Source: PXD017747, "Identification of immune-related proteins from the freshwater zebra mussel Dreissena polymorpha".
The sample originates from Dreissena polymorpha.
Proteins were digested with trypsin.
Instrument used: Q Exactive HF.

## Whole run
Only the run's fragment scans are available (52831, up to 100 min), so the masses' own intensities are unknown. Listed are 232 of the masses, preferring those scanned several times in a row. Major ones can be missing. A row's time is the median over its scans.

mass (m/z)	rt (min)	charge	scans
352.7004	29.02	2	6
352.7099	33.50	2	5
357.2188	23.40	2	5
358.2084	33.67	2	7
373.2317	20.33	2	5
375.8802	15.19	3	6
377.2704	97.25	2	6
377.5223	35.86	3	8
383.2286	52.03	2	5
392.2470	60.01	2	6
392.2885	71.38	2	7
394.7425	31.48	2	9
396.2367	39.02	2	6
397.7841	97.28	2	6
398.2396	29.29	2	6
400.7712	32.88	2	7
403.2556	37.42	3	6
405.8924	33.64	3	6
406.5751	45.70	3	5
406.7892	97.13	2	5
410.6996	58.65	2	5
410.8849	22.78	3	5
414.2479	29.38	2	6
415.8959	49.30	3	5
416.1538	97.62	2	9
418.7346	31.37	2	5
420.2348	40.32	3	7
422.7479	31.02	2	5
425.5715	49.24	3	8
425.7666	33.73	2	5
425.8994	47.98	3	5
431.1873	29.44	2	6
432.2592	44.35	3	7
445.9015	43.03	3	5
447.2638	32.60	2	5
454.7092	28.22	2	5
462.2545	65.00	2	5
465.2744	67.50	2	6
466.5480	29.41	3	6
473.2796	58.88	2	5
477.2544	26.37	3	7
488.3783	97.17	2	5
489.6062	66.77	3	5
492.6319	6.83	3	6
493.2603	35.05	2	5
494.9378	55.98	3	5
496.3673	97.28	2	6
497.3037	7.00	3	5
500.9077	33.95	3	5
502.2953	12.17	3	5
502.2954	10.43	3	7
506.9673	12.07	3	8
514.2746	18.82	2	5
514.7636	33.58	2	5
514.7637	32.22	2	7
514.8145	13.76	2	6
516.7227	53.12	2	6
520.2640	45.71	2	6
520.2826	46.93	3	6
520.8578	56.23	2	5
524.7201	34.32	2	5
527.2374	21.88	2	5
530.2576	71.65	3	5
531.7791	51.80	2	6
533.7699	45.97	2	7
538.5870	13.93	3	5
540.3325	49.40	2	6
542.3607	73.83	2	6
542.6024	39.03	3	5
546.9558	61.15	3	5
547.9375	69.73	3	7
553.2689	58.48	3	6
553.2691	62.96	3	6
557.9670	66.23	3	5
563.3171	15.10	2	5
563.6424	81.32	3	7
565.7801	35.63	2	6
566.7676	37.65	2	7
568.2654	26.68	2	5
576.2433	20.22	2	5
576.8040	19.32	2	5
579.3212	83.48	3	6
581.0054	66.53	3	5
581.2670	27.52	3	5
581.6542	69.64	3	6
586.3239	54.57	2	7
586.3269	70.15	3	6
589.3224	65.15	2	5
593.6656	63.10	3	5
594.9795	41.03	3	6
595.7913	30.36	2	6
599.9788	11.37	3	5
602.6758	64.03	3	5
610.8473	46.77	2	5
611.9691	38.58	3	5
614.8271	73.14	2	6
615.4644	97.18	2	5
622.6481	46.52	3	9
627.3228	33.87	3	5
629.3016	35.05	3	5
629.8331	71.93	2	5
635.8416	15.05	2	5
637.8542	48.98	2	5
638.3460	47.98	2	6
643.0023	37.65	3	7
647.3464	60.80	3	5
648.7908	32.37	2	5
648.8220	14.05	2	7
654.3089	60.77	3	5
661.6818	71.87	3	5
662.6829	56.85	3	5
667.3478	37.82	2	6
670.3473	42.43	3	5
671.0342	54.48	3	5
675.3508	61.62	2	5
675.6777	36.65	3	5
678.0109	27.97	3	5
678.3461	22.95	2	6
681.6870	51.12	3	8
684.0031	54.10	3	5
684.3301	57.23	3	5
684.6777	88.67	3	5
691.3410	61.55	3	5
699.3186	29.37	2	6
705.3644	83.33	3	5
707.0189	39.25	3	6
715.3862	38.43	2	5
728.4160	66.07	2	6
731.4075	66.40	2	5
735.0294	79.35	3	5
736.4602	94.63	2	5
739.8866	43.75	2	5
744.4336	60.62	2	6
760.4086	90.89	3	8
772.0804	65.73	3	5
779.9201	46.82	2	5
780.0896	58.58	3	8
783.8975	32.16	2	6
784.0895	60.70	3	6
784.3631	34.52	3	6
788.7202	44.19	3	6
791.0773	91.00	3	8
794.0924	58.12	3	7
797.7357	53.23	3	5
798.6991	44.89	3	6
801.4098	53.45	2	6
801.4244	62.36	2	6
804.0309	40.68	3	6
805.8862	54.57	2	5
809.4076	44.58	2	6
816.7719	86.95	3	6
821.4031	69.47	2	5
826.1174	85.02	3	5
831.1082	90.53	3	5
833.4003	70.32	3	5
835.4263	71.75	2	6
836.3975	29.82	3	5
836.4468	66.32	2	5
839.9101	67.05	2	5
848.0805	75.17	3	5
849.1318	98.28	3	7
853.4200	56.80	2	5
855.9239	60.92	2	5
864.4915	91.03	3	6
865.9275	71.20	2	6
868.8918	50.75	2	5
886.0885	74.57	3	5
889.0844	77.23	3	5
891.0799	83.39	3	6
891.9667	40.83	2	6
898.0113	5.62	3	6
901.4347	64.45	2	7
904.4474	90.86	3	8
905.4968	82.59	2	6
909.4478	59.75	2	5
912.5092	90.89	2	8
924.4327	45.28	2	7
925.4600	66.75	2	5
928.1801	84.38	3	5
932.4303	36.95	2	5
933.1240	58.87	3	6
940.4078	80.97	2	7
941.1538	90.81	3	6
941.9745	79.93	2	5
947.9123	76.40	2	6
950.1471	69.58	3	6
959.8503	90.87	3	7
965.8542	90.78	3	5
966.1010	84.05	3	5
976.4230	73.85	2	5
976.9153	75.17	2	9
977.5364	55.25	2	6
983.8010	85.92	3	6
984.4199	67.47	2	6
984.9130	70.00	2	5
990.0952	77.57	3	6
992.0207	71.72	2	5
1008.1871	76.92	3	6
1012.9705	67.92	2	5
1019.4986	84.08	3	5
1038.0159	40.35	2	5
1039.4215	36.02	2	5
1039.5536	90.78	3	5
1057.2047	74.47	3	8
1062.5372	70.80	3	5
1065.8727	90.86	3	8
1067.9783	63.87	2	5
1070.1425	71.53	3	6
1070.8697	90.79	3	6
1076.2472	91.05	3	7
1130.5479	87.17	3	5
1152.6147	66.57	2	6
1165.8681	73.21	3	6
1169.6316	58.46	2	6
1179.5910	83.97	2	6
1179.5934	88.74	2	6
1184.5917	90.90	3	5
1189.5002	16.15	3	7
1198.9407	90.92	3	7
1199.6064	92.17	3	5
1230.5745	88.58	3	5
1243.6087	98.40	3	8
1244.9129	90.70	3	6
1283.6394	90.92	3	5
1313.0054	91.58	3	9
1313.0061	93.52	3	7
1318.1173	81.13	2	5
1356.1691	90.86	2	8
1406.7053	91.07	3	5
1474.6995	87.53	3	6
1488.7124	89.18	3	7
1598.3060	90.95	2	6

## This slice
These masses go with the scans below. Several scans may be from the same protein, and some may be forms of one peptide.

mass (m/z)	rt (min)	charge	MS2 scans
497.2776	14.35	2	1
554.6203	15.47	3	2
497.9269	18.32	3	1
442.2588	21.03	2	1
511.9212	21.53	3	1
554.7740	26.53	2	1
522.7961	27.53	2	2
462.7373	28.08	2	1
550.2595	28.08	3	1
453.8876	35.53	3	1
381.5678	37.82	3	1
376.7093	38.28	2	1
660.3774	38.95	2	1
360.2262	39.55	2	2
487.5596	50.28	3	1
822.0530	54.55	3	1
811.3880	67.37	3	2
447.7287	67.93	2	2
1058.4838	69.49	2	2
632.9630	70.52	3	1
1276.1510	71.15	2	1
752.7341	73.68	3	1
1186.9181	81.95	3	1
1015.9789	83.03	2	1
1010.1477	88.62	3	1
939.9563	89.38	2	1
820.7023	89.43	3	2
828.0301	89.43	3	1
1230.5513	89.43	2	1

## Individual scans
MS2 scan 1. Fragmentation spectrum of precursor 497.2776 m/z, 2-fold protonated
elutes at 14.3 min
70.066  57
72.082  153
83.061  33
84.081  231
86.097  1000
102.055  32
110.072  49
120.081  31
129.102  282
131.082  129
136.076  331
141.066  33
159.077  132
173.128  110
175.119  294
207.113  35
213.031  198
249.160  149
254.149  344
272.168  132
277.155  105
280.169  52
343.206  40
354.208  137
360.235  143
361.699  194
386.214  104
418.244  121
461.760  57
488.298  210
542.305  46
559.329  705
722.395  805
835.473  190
Candidate peptides:
1) ASLYAQGKR, 0.99
Source protein: 60S ribosomal protein L44 (DPMN_042381, A0A9D4CYG6)
Peak annotations:
84.081	imm(K-NH3)
86.097	imm(L/I)
131.082	a2
136.076	imm(Y)
141.066	b2-H2O
159.077	b2
175.119	y1
249.160	int. LY-CO
254.149	b3-H2O
277.155	int. LY
280.169	y5++
343.206	y3-NH3
360.235	y3
361.699	y6++
418.244	y7++
461.760	y8++
488.298	y4
542.305	y5-NH3
559.329	y5
722.395	y6
835.473	y7

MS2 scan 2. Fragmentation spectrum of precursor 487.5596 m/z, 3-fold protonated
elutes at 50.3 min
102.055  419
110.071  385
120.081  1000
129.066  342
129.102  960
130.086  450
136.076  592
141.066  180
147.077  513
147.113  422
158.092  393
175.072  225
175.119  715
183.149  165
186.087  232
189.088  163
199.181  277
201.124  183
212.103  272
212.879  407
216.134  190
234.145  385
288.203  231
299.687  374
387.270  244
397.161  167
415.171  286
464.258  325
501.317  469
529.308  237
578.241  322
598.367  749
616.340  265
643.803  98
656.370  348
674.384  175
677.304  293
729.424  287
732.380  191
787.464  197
Candidate peptides:
1) SSEDDLRNYFSK, 0.90
Source protein: TAR DNA-binding protein 43 (DPMN_175724, A0A9D4E8P3)
Peak annotations:
102.055	imm(E)
120.081	imm(F)
129.102	y1-H2O
130.086	y1-NH3
136.076	imm(Y)
147.077	a2
147.113	y1
175.072	b2
216.134	y2-H2O
234.145	y2
464.258	y7++
643.803	y10++
Further peaks fit a co-eluting peptide: NYHYVIAPNVIR, charge 3, m/z 486.93; its peaks: y1 175.119, y2 288.203, y3 387.270, b3 415.171, y4 501.317, b4 578.241, y5 598.367, b5 677.304

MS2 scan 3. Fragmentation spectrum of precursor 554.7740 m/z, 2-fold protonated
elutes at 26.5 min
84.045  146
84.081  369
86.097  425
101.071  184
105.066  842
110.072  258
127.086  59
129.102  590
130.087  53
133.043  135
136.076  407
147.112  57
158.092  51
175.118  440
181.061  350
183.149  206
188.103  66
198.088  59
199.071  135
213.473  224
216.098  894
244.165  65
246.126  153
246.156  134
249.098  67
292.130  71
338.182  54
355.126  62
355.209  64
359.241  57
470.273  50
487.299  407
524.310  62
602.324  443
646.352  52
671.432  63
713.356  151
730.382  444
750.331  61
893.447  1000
Candidate peptides:
1) SQYQDQLAR, 0.99
Source protein: AAA+ ATPase domain-containing protein (DPMN_129490, A0A9D4JYB0)
Peak annotations:
84.045	imm(Q-NH3)
86.097	imm(L/I)
101.071	imm(Q)
136.076	imm(Y)
158.092	y1-NH3
175.118	y1
188.103	a2
198.088	b2-H2O
199.071	b2-NH3
216.098	b2
246.156	y2
292.130	int. QY
359.241	y3
470.273	y4-NH3
487.299	y4
602.324	y5
713.356	y6-NH3
730.382	y6
893.447	y7

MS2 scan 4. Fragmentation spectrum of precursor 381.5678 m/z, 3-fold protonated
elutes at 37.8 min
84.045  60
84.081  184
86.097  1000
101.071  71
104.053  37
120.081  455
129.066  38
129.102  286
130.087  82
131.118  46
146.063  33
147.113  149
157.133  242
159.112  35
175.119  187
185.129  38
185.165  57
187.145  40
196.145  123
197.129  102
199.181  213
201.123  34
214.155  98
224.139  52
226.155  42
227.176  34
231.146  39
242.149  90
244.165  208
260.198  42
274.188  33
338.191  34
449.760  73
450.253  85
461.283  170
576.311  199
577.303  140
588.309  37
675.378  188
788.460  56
Candidate peptides:
1) LLQIVDSAKR, 0.99
Source protein: Beta-hexosaminidase (DPMN_038219, A0A9D4MGN2)
Peak annotations:
84.045	imm(Q-NH3)
84.081	imm(K-NH3)
86.097	imm(L/I)
101.071	imm(Q)
175.119	y1
199.181	a2
214.155	int. LQ-CO
227.176	b2
231.146	y4++
242.149	int. LQ
338.191	y6++
449.760	y8-H2O++
450.253	y8-NH3++
461.283	y4
576.311	y5
675.378	y6
788.460	y7

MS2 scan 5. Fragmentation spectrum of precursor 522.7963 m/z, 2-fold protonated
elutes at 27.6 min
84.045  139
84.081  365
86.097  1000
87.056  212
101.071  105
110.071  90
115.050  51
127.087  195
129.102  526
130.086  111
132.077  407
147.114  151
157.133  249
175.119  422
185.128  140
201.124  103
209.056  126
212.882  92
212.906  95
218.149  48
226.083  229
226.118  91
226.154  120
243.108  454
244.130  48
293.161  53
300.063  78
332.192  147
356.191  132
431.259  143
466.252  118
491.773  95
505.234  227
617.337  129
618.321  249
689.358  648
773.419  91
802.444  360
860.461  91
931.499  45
Candidate peptides:
1) IADKWVNAK, 0.99
Source protein: RRM domain-containing protein (DPMN_017848, A0A9D4S7U8)
Peak annotations:
84.081	imm(K-NH3)
86.097	imm(L/I)
87.056	imm(N)
129.102	y1-H2O
130.086	y1-NH3
147.114	y1
157.133	a2
185.128	b2
201.124	y2-NH3
218.149	y2
332.192	y3
431.259	y4
466.252	y8++
617.337	y5
860.461	y7
931.499	y8

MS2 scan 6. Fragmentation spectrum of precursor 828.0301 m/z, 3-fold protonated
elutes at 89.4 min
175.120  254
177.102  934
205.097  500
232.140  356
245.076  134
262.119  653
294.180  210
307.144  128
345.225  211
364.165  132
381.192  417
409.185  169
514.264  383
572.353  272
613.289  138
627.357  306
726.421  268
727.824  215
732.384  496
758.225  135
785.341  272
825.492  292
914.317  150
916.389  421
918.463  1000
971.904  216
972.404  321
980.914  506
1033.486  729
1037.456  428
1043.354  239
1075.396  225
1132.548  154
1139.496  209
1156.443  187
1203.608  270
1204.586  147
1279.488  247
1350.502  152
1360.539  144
Candidate peptides:
1) GFGFIEFDDNDAVDWC(+57.02)NLIGR, carrying a sodium ion in place of a proton (+21.982 Da) at an undetermined site, 0.90
Source protein: RRM domain-containing protein (DPMN_017848, A0A9D4S7U8)
Peak annotations:
175.120	y1
177.102	a2
205.097	b2
232.140	y2
262.119	b3
345.225	y3
381.192	a4
409.185	b4
572.353	y5
732.384	y6
785.341	y13++
916.389	y15++
918.463	y7
971.904	y16-H2O++
972.404	y16-NH3++
980.914	y16++
1033.486	y8
1037.456	y17++
1132.548	y9
1139.496	y19++
1203.608	y10
1279.488	b11

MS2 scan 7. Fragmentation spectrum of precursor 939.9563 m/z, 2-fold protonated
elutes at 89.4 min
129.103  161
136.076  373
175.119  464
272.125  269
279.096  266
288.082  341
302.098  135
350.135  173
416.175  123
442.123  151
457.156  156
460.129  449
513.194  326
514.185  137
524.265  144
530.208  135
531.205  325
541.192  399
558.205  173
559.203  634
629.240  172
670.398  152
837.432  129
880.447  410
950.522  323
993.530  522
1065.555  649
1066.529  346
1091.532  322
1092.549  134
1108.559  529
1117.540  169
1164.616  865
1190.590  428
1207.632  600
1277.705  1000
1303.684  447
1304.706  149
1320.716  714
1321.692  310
Candidate peptides:
1) DGDDGVIVDIANK(+43.01)MFAR, 0.85
2) something unlisted, 0.15
Source protein: Serpin domain-containing protein (DPMN_160153, A0A9D4INI1)
Peak annotations:
175.119	y1
272.125	int. DGV
288.082	b3
442.123	b5-H2O
460.129	b5
524.265	y4
531.205	a6
541.192	b6-H2O
559.203	b6
880.447	y7
993.530	y8
1091.532	y9-NH3
1108.559	y9
1190.590	y10-NH3
1207.632	y10
1303.684	y11-NH3
1320.716	y11

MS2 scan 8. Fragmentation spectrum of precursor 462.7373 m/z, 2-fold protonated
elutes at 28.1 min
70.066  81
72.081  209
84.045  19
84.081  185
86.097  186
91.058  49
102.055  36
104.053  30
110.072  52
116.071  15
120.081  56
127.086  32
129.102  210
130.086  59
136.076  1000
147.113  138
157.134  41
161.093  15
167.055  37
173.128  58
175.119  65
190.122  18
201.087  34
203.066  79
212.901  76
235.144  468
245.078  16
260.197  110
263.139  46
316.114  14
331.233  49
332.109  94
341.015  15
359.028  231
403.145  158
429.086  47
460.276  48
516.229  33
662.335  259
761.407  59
Candidate peptides:
1) YVSDEALK, 0.99
Source protein: Serpin domain-containing protein (DPMN_160153, A0A9D4INI1)
Peak annotations:
72.081	imm(V)
84.045	imm(E-H2O)
84.081	imm(K-NH3)
86.097	imm(L/I)
102.055	imm(E)
129.102	y1-H2O
130.086	y1-NH3
136.076	imm(Y)
147.113	y1
201.087	int. EA
203.066	int. SD
235.144	a2
245.078	int. DE
260.197	y2
263.139	b2
316.114	int. DEA
331.233	y3
332.109	int. SDE
403.145	int. SDEA
460.276	y4
662.335	y6
761.407	y7

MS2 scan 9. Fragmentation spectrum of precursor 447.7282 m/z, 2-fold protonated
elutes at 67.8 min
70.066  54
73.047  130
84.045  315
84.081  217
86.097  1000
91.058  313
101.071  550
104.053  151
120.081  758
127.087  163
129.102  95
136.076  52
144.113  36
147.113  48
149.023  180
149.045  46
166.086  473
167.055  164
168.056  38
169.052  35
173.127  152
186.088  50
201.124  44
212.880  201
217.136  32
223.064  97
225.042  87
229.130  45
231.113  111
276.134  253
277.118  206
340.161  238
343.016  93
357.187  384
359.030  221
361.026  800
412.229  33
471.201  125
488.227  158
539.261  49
Candidate peptides:
1) K(+43.01)GQMIQF, 0.85
2) (+43.01)-KGQMIQF, 0.05
Source protein: 60S ribosomal protein L44 (DPMN_042381, A0A9D4CYG6)
Peak annotations for the first candidate:
84.045	imm(Q-NH3)
86.097	imm(L/I)
101.071	imm(Q)
104.053	imm(M)
120.081	imm(F)
144.113	a1
166.086	y1
186.088	int. GQ
229.130	b2
276.134	y2-H2O
277.118	y2-NH3
340.161	b3-NH3
357.187	b3
471.201	b4-NH3
488.227	b4

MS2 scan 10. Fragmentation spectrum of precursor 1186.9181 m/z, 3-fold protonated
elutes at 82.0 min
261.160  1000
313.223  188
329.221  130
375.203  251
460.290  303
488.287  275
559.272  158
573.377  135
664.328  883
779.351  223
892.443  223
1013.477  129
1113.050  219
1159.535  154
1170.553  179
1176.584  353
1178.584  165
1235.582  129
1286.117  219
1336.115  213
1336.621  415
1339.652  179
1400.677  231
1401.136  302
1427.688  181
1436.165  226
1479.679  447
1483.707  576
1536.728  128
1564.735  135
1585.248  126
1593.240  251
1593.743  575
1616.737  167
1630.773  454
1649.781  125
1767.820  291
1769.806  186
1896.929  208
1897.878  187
Candidate peptides:
1) IFLGGLSAETTEDSIKEHFGSYGNIIDC(+57.02)VVMR, 0.99
Source protein: RRM domain-containing protein (DPMN_017848, A0A9D4S7U8)
Peak annotations:
261.160	b2
329.221	int. SIK
375.203	int. FLGG
460.290	a5
488.287	b5
664.328	y5
779.351	y6
892.443	y7
1113.050	y19++
1170.553	y20++
1176.584	y10
1336.115	y23++
1336.621	y23++ isotope
1339.652	y11
1436.165	y25++
1479.679	y26++
1483.707	y13
1564.735	y28++
1593.240	y29++
1593.743	y29++ isotope
1630.773	y14
1649.781	y30++
1767.820	y15

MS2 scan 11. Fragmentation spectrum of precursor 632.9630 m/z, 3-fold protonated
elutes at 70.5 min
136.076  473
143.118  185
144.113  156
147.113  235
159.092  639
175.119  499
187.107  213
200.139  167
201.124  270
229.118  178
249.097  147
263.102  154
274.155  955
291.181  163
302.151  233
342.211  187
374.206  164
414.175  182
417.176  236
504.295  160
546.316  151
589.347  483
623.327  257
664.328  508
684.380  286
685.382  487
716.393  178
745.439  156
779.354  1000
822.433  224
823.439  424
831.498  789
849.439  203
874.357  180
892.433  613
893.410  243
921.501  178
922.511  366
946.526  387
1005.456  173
Compared with scan 10, this peptide measures about 1661.87 Da lighter. The peaks in common include that scan's y5, y6 and y7.
Candidate peptides:
1) EHFGSYGNIIDC(+57.02)VVMR, 0.90
Source protein: RRM domain-containing protein (DPMN_017848, A0A9D4S7U8)
Peak annotations:
136.076	imm(Y)
175.119	y1
249.097	b2-H2O
414.175	b3
504.295	y4
664.328	y5
779.354	y6
874.357	b8-H2O
892.433	y7
1005.456	b9

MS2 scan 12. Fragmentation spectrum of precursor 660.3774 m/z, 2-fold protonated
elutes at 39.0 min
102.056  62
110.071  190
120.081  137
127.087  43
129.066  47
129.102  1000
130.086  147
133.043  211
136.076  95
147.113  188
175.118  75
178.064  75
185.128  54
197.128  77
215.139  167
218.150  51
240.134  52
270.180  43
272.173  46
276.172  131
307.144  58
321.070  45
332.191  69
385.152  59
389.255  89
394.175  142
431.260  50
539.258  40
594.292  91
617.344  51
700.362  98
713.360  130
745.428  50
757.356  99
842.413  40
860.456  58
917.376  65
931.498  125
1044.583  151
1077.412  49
Compared with scan 5, the neutral mass is about 275.16 Da heavier. The peaks in common include scan 5's y1, y2, y3, y4, y5, y7 and y8.
Candidate peptides:
1) FKIADKWVNAK, 0.99
Source protein: RRM domain-containing protein (DPMN_017848, A0A9D4S7U8)
Peak annotations:
120.081	imm(F)
129.102	y1-H2O
130.086	y1-NH3
147.113	y1
218.150	y2
276.172	b2
332.191	y3
389.255	b3
431.260	y4
617.344	y5
745.428	y6
860.456	y7
931.498	y8
1044.583	y9

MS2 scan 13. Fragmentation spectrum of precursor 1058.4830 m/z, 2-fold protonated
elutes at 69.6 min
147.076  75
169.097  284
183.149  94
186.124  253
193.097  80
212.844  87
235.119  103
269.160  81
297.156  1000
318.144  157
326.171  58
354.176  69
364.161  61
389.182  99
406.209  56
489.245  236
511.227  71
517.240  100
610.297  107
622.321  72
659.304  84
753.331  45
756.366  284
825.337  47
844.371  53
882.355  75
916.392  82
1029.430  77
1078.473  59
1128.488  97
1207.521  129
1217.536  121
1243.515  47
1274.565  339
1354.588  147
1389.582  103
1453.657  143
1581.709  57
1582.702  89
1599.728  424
Candidate peptides:
1) GYPAQPIDGPGFC(+57.02)PHEFVQ, 0.99
Source protein: Beta-hexosaminidase (DPMN_038219, A0A9D4MGN2)
Peak annotations:
147.076	y1
193.097	a2
297.156	int. PAQ
318.144	b3
326.171	int. PID
364.161	int. PHE
389.182	b4
489.245	a5
511.227	int. PHEF
517.240	b5
610.297	int. PHEFV
622.321	int. PAQPID
659.304	y5
756.366	y6
916.392	y7
1217.536	y10
1274.565	y11
1389.582	y12
1581.709	y14-H2O
1582.702	y14-NH3
1599.728	y14

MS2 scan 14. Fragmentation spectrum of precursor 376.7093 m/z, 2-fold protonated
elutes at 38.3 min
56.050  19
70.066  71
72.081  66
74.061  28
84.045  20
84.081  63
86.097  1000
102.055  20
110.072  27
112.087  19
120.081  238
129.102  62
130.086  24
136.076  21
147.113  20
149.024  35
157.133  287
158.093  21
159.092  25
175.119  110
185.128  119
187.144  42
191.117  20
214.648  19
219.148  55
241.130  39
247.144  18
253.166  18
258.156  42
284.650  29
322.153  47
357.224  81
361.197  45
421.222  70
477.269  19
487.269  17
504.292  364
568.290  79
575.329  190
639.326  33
Candidate peptides: none found

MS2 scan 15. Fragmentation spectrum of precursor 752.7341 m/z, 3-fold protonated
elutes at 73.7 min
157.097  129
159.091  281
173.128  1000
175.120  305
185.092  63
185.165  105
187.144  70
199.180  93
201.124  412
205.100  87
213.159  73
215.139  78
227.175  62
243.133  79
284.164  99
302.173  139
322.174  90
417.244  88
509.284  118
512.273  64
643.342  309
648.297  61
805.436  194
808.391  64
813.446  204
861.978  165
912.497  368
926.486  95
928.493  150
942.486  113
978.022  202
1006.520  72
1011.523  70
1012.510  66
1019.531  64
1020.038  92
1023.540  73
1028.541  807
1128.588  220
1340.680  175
Candidate peptides:
1) TVTMTIIRPDSVEGLPELER, 0.99
Source protein: Serpin domain-containing protein (DPMN_160153, A0A9D4INI1)
Peak annotations:
173.128	a2
175.120	y1
187.144	int. TI-CO
199.180	int. II-CO
201.124	b2
215.139	int. TI
227.175	int. II
243.133	int. EL
284.164	b3-H2O
302.173	b3
322.174	y5++
417.244	y3
512.273	y9-H2O++
643.342	y5
805.436	y14++
813.446	y7
861.978	y15++
912.497	y16++
942.486	y8
978.022	y17++
1019.531	y18-H2O++
1020.038	y18-NH3++
1023.540	y9-H2O
1028.541	y18++
1128.588	b10
1340.680	y12

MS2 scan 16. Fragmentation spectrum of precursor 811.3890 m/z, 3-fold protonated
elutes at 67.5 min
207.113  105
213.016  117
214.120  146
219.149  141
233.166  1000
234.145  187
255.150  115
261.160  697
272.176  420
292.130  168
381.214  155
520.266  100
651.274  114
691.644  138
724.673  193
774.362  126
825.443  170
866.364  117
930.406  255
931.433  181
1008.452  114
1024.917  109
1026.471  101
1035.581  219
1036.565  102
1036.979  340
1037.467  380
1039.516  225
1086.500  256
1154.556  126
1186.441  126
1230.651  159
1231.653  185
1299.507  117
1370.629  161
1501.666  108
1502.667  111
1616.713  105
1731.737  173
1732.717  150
Candidate peptides:
1) LFVGGVKDDMSEDMIREEFSK, 0.99
Source protein: RRM domain-containing protein (DPMN_017848, A0A9D4S7U8)
Peak annotations:
214.120	int. VGG
233.166	a2
234.145	y2
261.160	b2
381.214	y3
520.266	y8++
691.644	y18+++
724.673	y19+++
866.364	y14++
930.406	y15++
1008.452	y17++
1026.471	b18++
1036.979	y18++
1039.516	y8
1086.500	y19++
1154.556	y9
1370.629	y11
1501.666	y12
1502.667	y12 isotope
1616.713	y13
1731.737	y14

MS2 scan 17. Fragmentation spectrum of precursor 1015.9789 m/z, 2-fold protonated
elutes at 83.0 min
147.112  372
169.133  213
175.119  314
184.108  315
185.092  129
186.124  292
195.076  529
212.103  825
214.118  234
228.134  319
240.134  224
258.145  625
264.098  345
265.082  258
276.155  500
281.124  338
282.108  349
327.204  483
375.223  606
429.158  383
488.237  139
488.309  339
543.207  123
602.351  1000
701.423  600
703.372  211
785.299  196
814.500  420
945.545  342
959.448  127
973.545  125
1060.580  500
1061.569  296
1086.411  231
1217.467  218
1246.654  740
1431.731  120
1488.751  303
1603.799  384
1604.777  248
Candidate peptides:
1) NPSEDGGQWDMLVNLVEK, 0.99
Source protein: Bleomycin hydrolase (DPMN_015176, A0A9D4ND52)
Peak annotations:
147.112	y1
184.108	a2
185.092	int. PS
186.124	int. VN-CO
195.076	b2-NH3
212.103	b2
214.118	int. VN
228.134	int. NL
258.145	y2-H2O
276.155	y2
281.124	b3-H2O
282.108	b3-NH3
327.204	int. LVN
375.223	y3
429.158	int. PSED
488.309	y4
543.207	b5
602.351	y5
701.423	y6
785.299	b8
814.500	y7
945.545	y8
1060.580	y9
1086.411	b10
1217.467	b11
1246.654	y10
1431.731	y12
1488.751	y13
1603.799	y14

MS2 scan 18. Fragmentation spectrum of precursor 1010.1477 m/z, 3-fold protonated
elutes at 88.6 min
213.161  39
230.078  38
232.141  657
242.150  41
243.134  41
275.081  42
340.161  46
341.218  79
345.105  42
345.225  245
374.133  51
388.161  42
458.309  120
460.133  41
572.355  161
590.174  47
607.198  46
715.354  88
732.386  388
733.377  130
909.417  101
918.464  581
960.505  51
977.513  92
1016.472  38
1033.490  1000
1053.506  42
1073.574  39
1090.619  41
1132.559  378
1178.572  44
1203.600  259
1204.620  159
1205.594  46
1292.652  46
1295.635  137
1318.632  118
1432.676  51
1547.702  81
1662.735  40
Compared with scan 6, this peptide measures about 546.35 Da heavier. The peaks in common include that scan's y2, y3, y5, y6, y7, y8, y9 and y10.
Candidate peptides:
1) VIQGK(+43.01)GFGFIEFDDNDAVDWC(+57.02)NLIGR, 0.90
Source protein: RRM domain-containing protein (DPMN_017848, A0A9D4S7U8)
Peak annotations:
213.161	b2
230.078	int. DN
232.141	y2
242.150	int. IQ
243.134	int. IE
275.081	int. C(+57.02)N
341.218	b3
345.105	int. DDN
345.225	y3
458.309	y4
460.133	int. DDND
572.355	y5
715.354	y6-NH3
732.386	y6
918.464	y7
960.505	b9-NH3
977.513	b9
1016.472	y8-NH3
1033.490	y8
1073.574	b10-NH3
1090.619	b10
1132.559	y9
1203.600	y10
1318.632	y11
1432.676	y12
1547.702	y13
1662.735	y14

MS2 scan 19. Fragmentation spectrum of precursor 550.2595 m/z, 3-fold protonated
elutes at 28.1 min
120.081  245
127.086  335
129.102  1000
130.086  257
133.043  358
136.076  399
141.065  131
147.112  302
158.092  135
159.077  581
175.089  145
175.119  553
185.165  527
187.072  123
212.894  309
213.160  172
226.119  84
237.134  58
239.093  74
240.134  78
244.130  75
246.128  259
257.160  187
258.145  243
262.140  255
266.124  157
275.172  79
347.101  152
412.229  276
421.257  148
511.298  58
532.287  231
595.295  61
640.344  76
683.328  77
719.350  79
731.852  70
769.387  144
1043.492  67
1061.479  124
Candidate peptides:
1) DAC(+57.02)LKEYEEVHQK, 0.99
Source protein: Mitochondrial pyruvate carrier (DPMN_045808, A0A9D4D775)
Peak annotations:
129.102	y1-H2O
130.086	y1-NH3
133.043	imm(C(cam))
136.076	imm(Y)
147.112	y1
159.077	a2
187.072	b2
257.160	y2-H2O
258.145	y2-NH3
275.172	y2
347.101	b3
412.229	y3
511.298	y4
595.295	y9++
640.344	y5
731.852	y11++
769.387	y6
1043.492	y8-H2O
1061.479	y8

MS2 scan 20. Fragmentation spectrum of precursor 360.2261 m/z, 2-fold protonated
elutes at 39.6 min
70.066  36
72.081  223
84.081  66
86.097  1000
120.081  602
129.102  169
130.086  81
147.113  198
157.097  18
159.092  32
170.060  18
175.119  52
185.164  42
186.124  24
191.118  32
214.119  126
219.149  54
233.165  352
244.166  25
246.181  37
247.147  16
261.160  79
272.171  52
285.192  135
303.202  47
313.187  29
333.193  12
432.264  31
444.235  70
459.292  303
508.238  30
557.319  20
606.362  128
Candidate peptides:
1) LFVGGVK, 0.95
Source protein: RRM domain-containing protein (DPMN_017848, A0A9D4S7U8)
Peak annotations:
72.081	imm(V)
84.081	imm(K-NH3)
86.097	imm(L/I)
120.081	imm(F)
129.102	y1-H2O
130.086	y1-NH3
147.113	y1
157.097	int. VG
214.119	int. VGG
233.165	a2
246.181	y2
261.160	b2
285.192	y3-H2O
303.202	y3
313.187	int. VGGV
459.292	y5
606.362	y6

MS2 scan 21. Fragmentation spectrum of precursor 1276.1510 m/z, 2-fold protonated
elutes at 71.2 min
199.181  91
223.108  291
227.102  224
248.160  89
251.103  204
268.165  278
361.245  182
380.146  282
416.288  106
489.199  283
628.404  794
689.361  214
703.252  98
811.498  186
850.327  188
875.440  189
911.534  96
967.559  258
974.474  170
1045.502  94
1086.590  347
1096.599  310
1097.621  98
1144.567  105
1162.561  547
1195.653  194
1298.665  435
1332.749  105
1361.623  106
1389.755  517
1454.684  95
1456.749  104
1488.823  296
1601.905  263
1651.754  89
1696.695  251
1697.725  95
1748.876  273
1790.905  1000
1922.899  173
Candidate peptides:
1) IIPEFDSPGHSESWGPANPGLLTK isolated at M+2, 0.60
2) something unlisted, 0.40
Source protein: Beta-hexosaminidase (DPMN_038219, A0A9D4MGN2), if the peptide is right
Peak annotations:
199.181	a2
248.160	y2
268.165	int. PGL
361.245	y3
489.199	int. PEFD
628.404	y6
967.559	y10
1162.561	b11-H2O
1456.749	y14

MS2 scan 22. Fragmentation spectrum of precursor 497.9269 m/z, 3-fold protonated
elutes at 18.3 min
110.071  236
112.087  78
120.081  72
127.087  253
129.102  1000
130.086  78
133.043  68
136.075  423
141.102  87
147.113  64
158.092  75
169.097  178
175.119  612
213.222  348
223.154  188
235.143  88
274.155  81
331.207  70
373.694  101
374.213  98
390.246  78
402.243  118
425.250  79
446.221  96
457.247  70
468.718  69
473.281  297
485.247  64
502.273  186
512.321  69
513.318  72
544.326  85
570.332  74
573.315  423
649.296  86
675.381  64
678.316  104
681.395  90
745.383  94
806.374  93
Candidate peptides:
1) KRYDDQLAQQAR, 0.98
Source protein: AAA+ ATPase domain-containing protein (DPMN_129490, A0A9D4JYB0)
Peak annotations:
112.087	imm(R-NH3)
136.075	imm(Y)
158.092	y1-NH3
175.119	y1
374.213	y3
485.247	y4-NH3
502.273	y4
573.315	y5
678.316	b5
806.374	b6
Further peaks fit a co-eluting peptide: NNDKSVC(+57.02)TTAAVGR, charge 3, m/z 498.24; its peaks: y3 331.207, y4 402.243, y5 473.281, y7 675.381

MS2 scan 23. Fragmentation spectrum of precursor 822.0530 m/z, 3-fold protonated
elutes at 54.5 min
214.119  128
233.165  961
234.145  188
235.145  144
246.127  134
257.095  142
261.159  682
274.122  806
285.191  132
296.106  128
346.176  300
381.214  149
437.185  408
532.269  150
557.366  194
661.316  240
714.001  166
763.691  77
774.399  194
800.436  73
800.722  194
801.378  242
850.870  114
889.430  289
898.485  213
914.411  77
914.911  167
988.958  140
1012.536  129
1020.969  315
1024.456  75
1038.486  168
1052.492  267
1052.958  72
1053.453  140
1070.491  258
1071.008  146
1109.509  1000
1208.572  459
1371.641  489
Relative to scan 16, this peptide measures about 31.99 Da heavier. Recurring here: that scan's b2, y2 and y3. Moved by the same mass, divided by the ion's charge: scan 16's y17++ to 1024.456, y18++ to 1052.958.
Candidate peptides:
1) LFVGGVKDDM(+15.99)SEDM(+15.99)IREEFSK, 0.90
Source protein: RRM domain-containing protein (DPMN_017848, A0A9D4S7U8)
Peak annotations:
214.119	int. VGG
233.165	a2
234.145	y2
261.159	b2
285.191	int. GVK
381.214	y3
800.722	parent-CH4SO+++
1020.969	y18-CH4SO++
1024.456	y17++
1038.486	y8-NH3
1052.958	y18++
1053.453	y18++ isotope
Further peaks fit a co-eluting peptide: LC(+57.02)YVGYDIEQEQK, charge 2, m/z 822.88; its peaks: b2 274.122, b3 437.185, y4 532.269, y5 661.316, y6 774.399, y7 889.430, y8 1052.492, y9 1109.509, y10 1208.572, y11 1371.641

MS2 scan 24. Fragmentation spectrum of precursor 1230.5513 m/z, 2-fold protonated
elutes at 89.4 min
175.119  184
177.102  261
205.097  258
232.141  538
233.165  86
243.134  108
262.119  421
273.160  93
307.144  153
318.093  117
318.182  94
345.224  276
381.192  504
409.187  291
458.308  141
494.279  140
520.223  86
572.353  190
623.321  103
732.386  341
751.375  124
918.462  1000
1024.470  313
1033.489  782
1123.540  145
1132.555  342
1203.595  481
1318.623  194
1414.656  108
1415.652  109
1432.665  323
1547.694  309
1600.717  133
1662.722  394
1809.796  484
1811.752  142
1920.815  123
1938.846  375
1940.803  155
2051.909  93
Relative to scan 6, the neutral mass is about 21.98 Da lighter. Recurring here: that scan's y2, y3, y5, y6, y7, y8, y9 and y10.
Candidate peptides:
1) GFGFIEFDDNDAVDWC(+57.02)NLIGR, 0.99
Source protein: RRM domain-containing protein (DPMN_017848, A0A9D4S7U8)
Peak annotations:
175.119	y1
177.102	a2
205.097	b2
232.141	y2
243.134	int. IE
262.119	b3
318.182	int. GFI
345.224	y3
381.192	a4
409.187	b4
458.308	y4
572.353	y5
732.386	y6
918.462	y7
1033.489	y8
1132.555	y9
1203.595	y10
1318.623	y11
1414.656	y12-H2O
1415.652	y12-H2O isotope
1432.665	y12
1547.694	y13
1662.722	y14
1809.796	y15
1920.815	y16-H2O
1938.846	y16
2051.909	y17
Further peaks fit a co-eluting peptide: SDDVTVDAGLAAKEADELFAAGEYQVGTDESVFNR, charge 3, m/z 1230.57; its peaks: b3 318.093, y6 751.375, y9 1024.470, y10 1123.540, y14 1600.717

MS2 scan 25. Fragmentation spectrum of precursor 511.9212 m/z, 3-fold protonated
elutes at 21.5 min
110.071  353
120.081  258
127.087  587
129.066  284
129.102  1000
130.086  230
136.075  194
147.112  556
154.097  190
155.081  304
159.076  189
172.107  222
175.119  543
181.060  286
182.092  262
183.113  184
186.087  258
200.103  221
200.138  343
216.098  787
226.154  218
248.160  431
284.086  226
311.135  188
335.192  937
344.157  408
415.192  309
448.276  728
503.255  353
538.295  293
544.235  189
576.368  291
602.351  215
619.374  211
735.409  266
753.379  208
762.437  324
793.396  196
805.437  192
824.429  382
Candidate peptides:
1) SQQAEGQDAK(+43.01)ISTK, 0.90
Source protein: RRM domain-containing protein (DPMN_017848, A0A9D4S7U8)
Peak annotations:
129.102	y1-H2O
130.086	y1-NH3
147.112	y1
216.098	b2
248.160	y2
335.192	y3
344.157	b3
415.192	b4
448.276	y4
544.235	b5
602.351	y5-NH3
619.374	y5
805.437	y7

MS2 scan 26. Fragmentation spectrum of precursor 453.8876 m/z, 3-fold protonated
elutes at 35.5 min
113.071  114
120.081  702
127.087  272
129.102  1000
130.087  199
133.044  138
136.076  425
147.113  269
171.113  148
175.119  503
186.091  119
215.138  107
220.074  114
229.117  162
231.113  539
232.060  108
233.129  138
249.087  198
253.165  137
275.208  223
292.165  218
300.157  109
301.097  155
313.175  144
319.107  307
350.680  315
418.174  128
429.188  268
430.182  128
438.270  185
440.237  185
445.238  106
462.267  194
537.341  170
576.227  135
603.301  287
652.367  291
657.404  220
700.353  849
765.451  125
Candidate peptides:
1) C(+57.02)SAVEIPYQHR, 0.99
Source protein: Serpin domain-containing protein (DPMN_160153, A0A9D4INI1)
Peak annotations:
133.044	a1
136.076	imm(Y)
175.119	y1
220.074	a2
300.157	int. AVE
301.097	b3-H2O
319.107	b3
350.680	y5++
418.174	b4
429.188	int. YQH
440.237	y3
603.301	y4
700.353	y5

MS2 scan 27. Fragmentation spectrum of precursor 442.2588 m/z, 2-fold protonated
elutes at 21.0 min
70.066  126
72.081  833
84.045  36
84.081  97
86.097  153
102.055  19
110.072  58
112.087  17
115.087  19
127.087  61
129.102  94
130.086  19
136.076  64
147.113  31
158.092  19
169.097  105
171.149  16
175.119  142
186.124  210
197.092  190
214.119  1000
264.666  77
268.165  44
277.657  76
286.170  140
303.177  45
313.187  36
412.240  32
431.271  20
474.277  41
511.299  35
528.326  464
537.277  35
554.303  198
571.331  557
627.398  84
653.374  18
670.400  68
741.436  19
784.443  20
Candidate peptides:
1) VNVPK(+43.01)QR, 0.90
Source protein: 60S ribosomal protein L44 (DPMN_042381, A0A9D4CYG6)
Peak annotations:
70.066	imm(P)
72.081	imm(V)
84.045	imm(Q-NH3)
112.087	imm(R-NH3)
158.092	y1-NH3
175.119	y1
186.124	a2
197.092	b2-NH3
214.119	b2
277.657	y4-NH3++
286.170	y4++
303.177	y2
313.187	b3
474.277	y3
554.303	y4-NH3
571.331	y4
653.374	y5-NH3
670.400	y5
784.443	y6

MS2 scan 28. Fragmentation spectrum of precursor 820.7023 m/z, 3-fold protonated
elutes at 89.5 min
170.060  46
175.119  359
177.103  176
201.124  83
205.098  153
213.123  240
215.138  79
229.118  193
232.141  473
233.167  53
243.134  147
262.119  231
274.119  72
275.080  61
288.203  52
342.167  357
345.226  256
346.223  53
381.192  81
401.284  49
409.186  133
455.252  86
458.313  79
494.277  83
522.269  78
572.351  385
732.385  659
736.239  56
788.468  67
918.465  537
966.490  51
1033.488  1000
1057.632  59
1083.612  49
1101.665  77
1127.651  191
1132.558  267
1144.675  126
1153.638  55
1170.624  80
The same neutral mass as scan 24, at another charge and at about the same time. Shared peaks include that scan's y2, y3, y4, y5, y6, y7, y8 and y9.
Candidate peptides:
1) GFGFIEFDDNDAVDWC(+57.02)NLIGR, 0.99
Source protein: RRM domain-containing protein (DPMN_017848, A0A9D4S7U8)
Peak annotations:
175.119	y1
177.103	a2
205.098	b2
215.138	int. IE-CO
232.141	y2
243.134	int. IE
262.119	b3
275.080	int. C(+57.02)N
345.226	y3
381.192	a4
409.186	b4
458.313	y4
494.277	a5
522.269	b5
572.351	y5
732.385	y6
918.465	y7
1033.488	y8
1132.558	y9

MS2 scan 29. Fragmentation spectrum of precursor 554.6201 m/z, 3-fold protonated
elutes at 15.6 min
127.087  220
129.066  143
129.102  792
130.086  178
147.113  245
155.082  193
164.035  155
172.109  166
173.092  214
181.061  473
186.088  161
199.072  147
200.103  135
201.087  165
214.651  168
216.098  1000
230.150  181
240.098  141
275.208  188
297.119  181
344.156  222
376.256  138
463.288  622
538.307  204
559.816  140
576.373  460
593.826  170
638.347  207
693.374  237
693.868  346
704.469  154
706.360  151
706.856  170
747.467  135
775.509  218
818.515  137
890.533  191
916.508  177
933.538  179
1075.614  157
Candidate peptides:
1) SQQAEGQDAK(+43.01)ISTKK, 0.30
2) something unlisted, 0.70
Source protein: RRM domain-containing protein (DPMN_017848, A0A9D4S7U8), if the peptide is right
Peak annotations:
129.102	y1-H2O
130.086	y1-NH3
147.113	y1
172.109	int. QA-CO
173.092	int. AE-CO
186.088	int. GQ
199.072	b2-NH3
200.103	int. QA
201.087	int. AE
216.098	b2
230.150	int. TK
275.208	y2
344.156	b3
376.256	y3
463.288	y4
559.816	y10++
576.373	y5
747.467	y6
818.515	y7
916.508	y8-NH3
933.538	y8

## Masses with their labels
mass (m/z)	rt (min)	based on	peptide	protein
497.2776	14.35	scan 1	ASLYAQGKR	60S ribosomal protein L44 (A0A9D4CYG6)
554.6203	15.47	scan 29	SQQAEGQDAK(+43.01)ISTKK (only a guess)	RRM domain-containing protein (A0A9D4S7U8), if the peptide is right
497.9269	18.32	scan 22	KRYDDQLAQQAR	AAA+ ATPase domain-containing protein (A0A9D4JYB0)
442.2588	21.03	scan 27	VNVPK(+43.01)QR	60S ribosomal protein L44 (A0A9D4CYG6)
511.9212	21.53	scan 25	SQQAEGQDAK(+43.01)ISTK	RRM domain-containing protein (A0A9D4S7U8)
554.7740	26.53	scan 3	SQYQDQLAR	AAA+ ATPase domain-containing protein (A0A9D4JYB0)
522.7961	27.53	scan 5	IADKWVNAK	RRM domain-containing protein (A0A9D4S7U8)
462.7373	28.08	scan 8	YVSDEALK	Serpin domain-containing protein (A0A9D4INI1)
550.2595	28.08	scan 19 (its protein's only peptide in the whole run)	DAC(+57.02)LKEYEEVHQK	Mitochondrial pyruvate carrier (A0A9D4D775) (rests on one peptide)
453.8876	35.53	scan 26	C(+57.02)SAVEIPYQHR	Serpin domain-containing protein (A0A9D4INI1)
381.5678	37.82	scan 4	LLQIVDSAKR	Beta-hexosaminidase (A0A9D4MGN2)
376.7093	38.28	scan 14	no label	-
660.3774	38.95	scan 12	FKIADKWVNAK	RRM domain-containing protein (A0A9D4S7U8)
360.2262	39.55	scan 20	LFVGGVK	RRM domain-containing protein (A0A9D4S7U8)
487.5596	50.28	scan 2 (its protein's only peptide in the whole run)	SSEDDLRNYFSK	TAR DNA-binding protein 43 (A0A9D4E8P3) (rests on one peptide)
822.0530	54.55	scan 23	LFVGGVKDDM(+15.99)SEDM(+15.99)IREEFSK	RRM domain-containing protein (A0A9D4S7U8)
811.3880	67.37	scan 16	LFVGGVKDDMSEDMIREEFSK	RRM domain-containing protein (A0A9D4S7U8)
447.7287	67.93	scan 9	K(+43.01)GQMIQF (site uncertain)	60S ribosomal protein L44 (A0A9D4CYG6)
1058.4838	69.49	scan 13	GYPAQPIDGPGFC(+57.02)PHEFVQ	Beta-hexosaminidase (A0A9D4MGN2)
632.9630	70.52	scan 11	EHFGSYGNIIDC(+57.02)VVMR	RRM domain-containing protein (A0A9D4S7U8)
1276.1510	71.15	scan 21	IIPEFDSPGHSESWGPANPGLLTK isolated at M+2 (uncertain)	Beta-hexosaminidase (A0A9D4MGN2), if the peptide is right
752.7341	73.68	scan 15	TVTMTIIRPDSVEGLPELER	Serpin domain-containing protein (A0A9D4INI1)
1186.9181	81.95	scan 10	IFLGGLSAETTEDSIKEHFGSYGNIIDC(+57.02)VVMR	RRM domain-containing protein (A0A9D4S7U8)
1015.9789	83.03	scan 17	NPSEDGGQWDMLVNLVEK	Bleomycin hydrolase (A0A9D4ND52)
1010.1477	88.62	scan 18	VIQGK(+43.01)GFGFIEFDDNDAVDWC(+57.02)NLIGR	RRM domain-containing protein (A0A9D4S7U8)
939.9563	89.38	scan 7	DGDDGVIVDIANK(+43.01)MFAR	Serpin domain-containing protein (A0A9D4INI1)
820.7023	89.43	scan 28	GFGFIEFDDNDAVDWC(+57.02)NLIGR	RRM domain-containing protein (A0A9D4S7U8)
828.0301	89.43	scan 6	GFGFIEFDDNDAVDWC(+57.02)NLIGR, carrying a sodium ion in place of a proton (+21.982 Da) at an undetermined site	RRM domain-containing protein (A0A9D4S7U8)
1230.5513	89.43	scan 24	GFGFIEFDDNDAVDWC(+57.02)NLIGR	RRM domain-containing protein (A0A9D4S7U8)

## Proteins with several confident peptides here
- Scans 1, 9 and 27: 3 peptides of 60S ribosomal protein L44 (DPMN_042381, A0A9D4CYG6). These scans cover residues 2-8, 33-41 and 100-106 of its 106 residues.
- Scans 3 and 22: 2 peptides of AAA+ ATPase domain-containing protein (DPMN_129490, A0A9D4JYB0). These scans cover residues 125-145 of its 602 residues.
- Scans 4 and 13: 2 peptides of Beta-hexosaminidase (DPMN_038219, A0A9D4MGN2). These scans cover residues 392-401 and 540-558 of its 559 residues. Scan 21 may belong here too.
- Scans 5, 6, 10, 11, 12, 16, 18, 20, 23, 24, 25 and 28: 9 peptides of RRM domain-containing protein (DPMN_017848, A0A9D4S7U8). These scans cover residues 74-105, 151-164, 166-186 and 195-231 of its 386 residues. Scan 29 may belong here too.
- Scans 7, 8, 15 and 26: 4 peptides of Serpin domain-containing protein (DPMN_160153, A0A9D4INI1). These scans cover residues 80-96 and 207-245 of its 378 residues.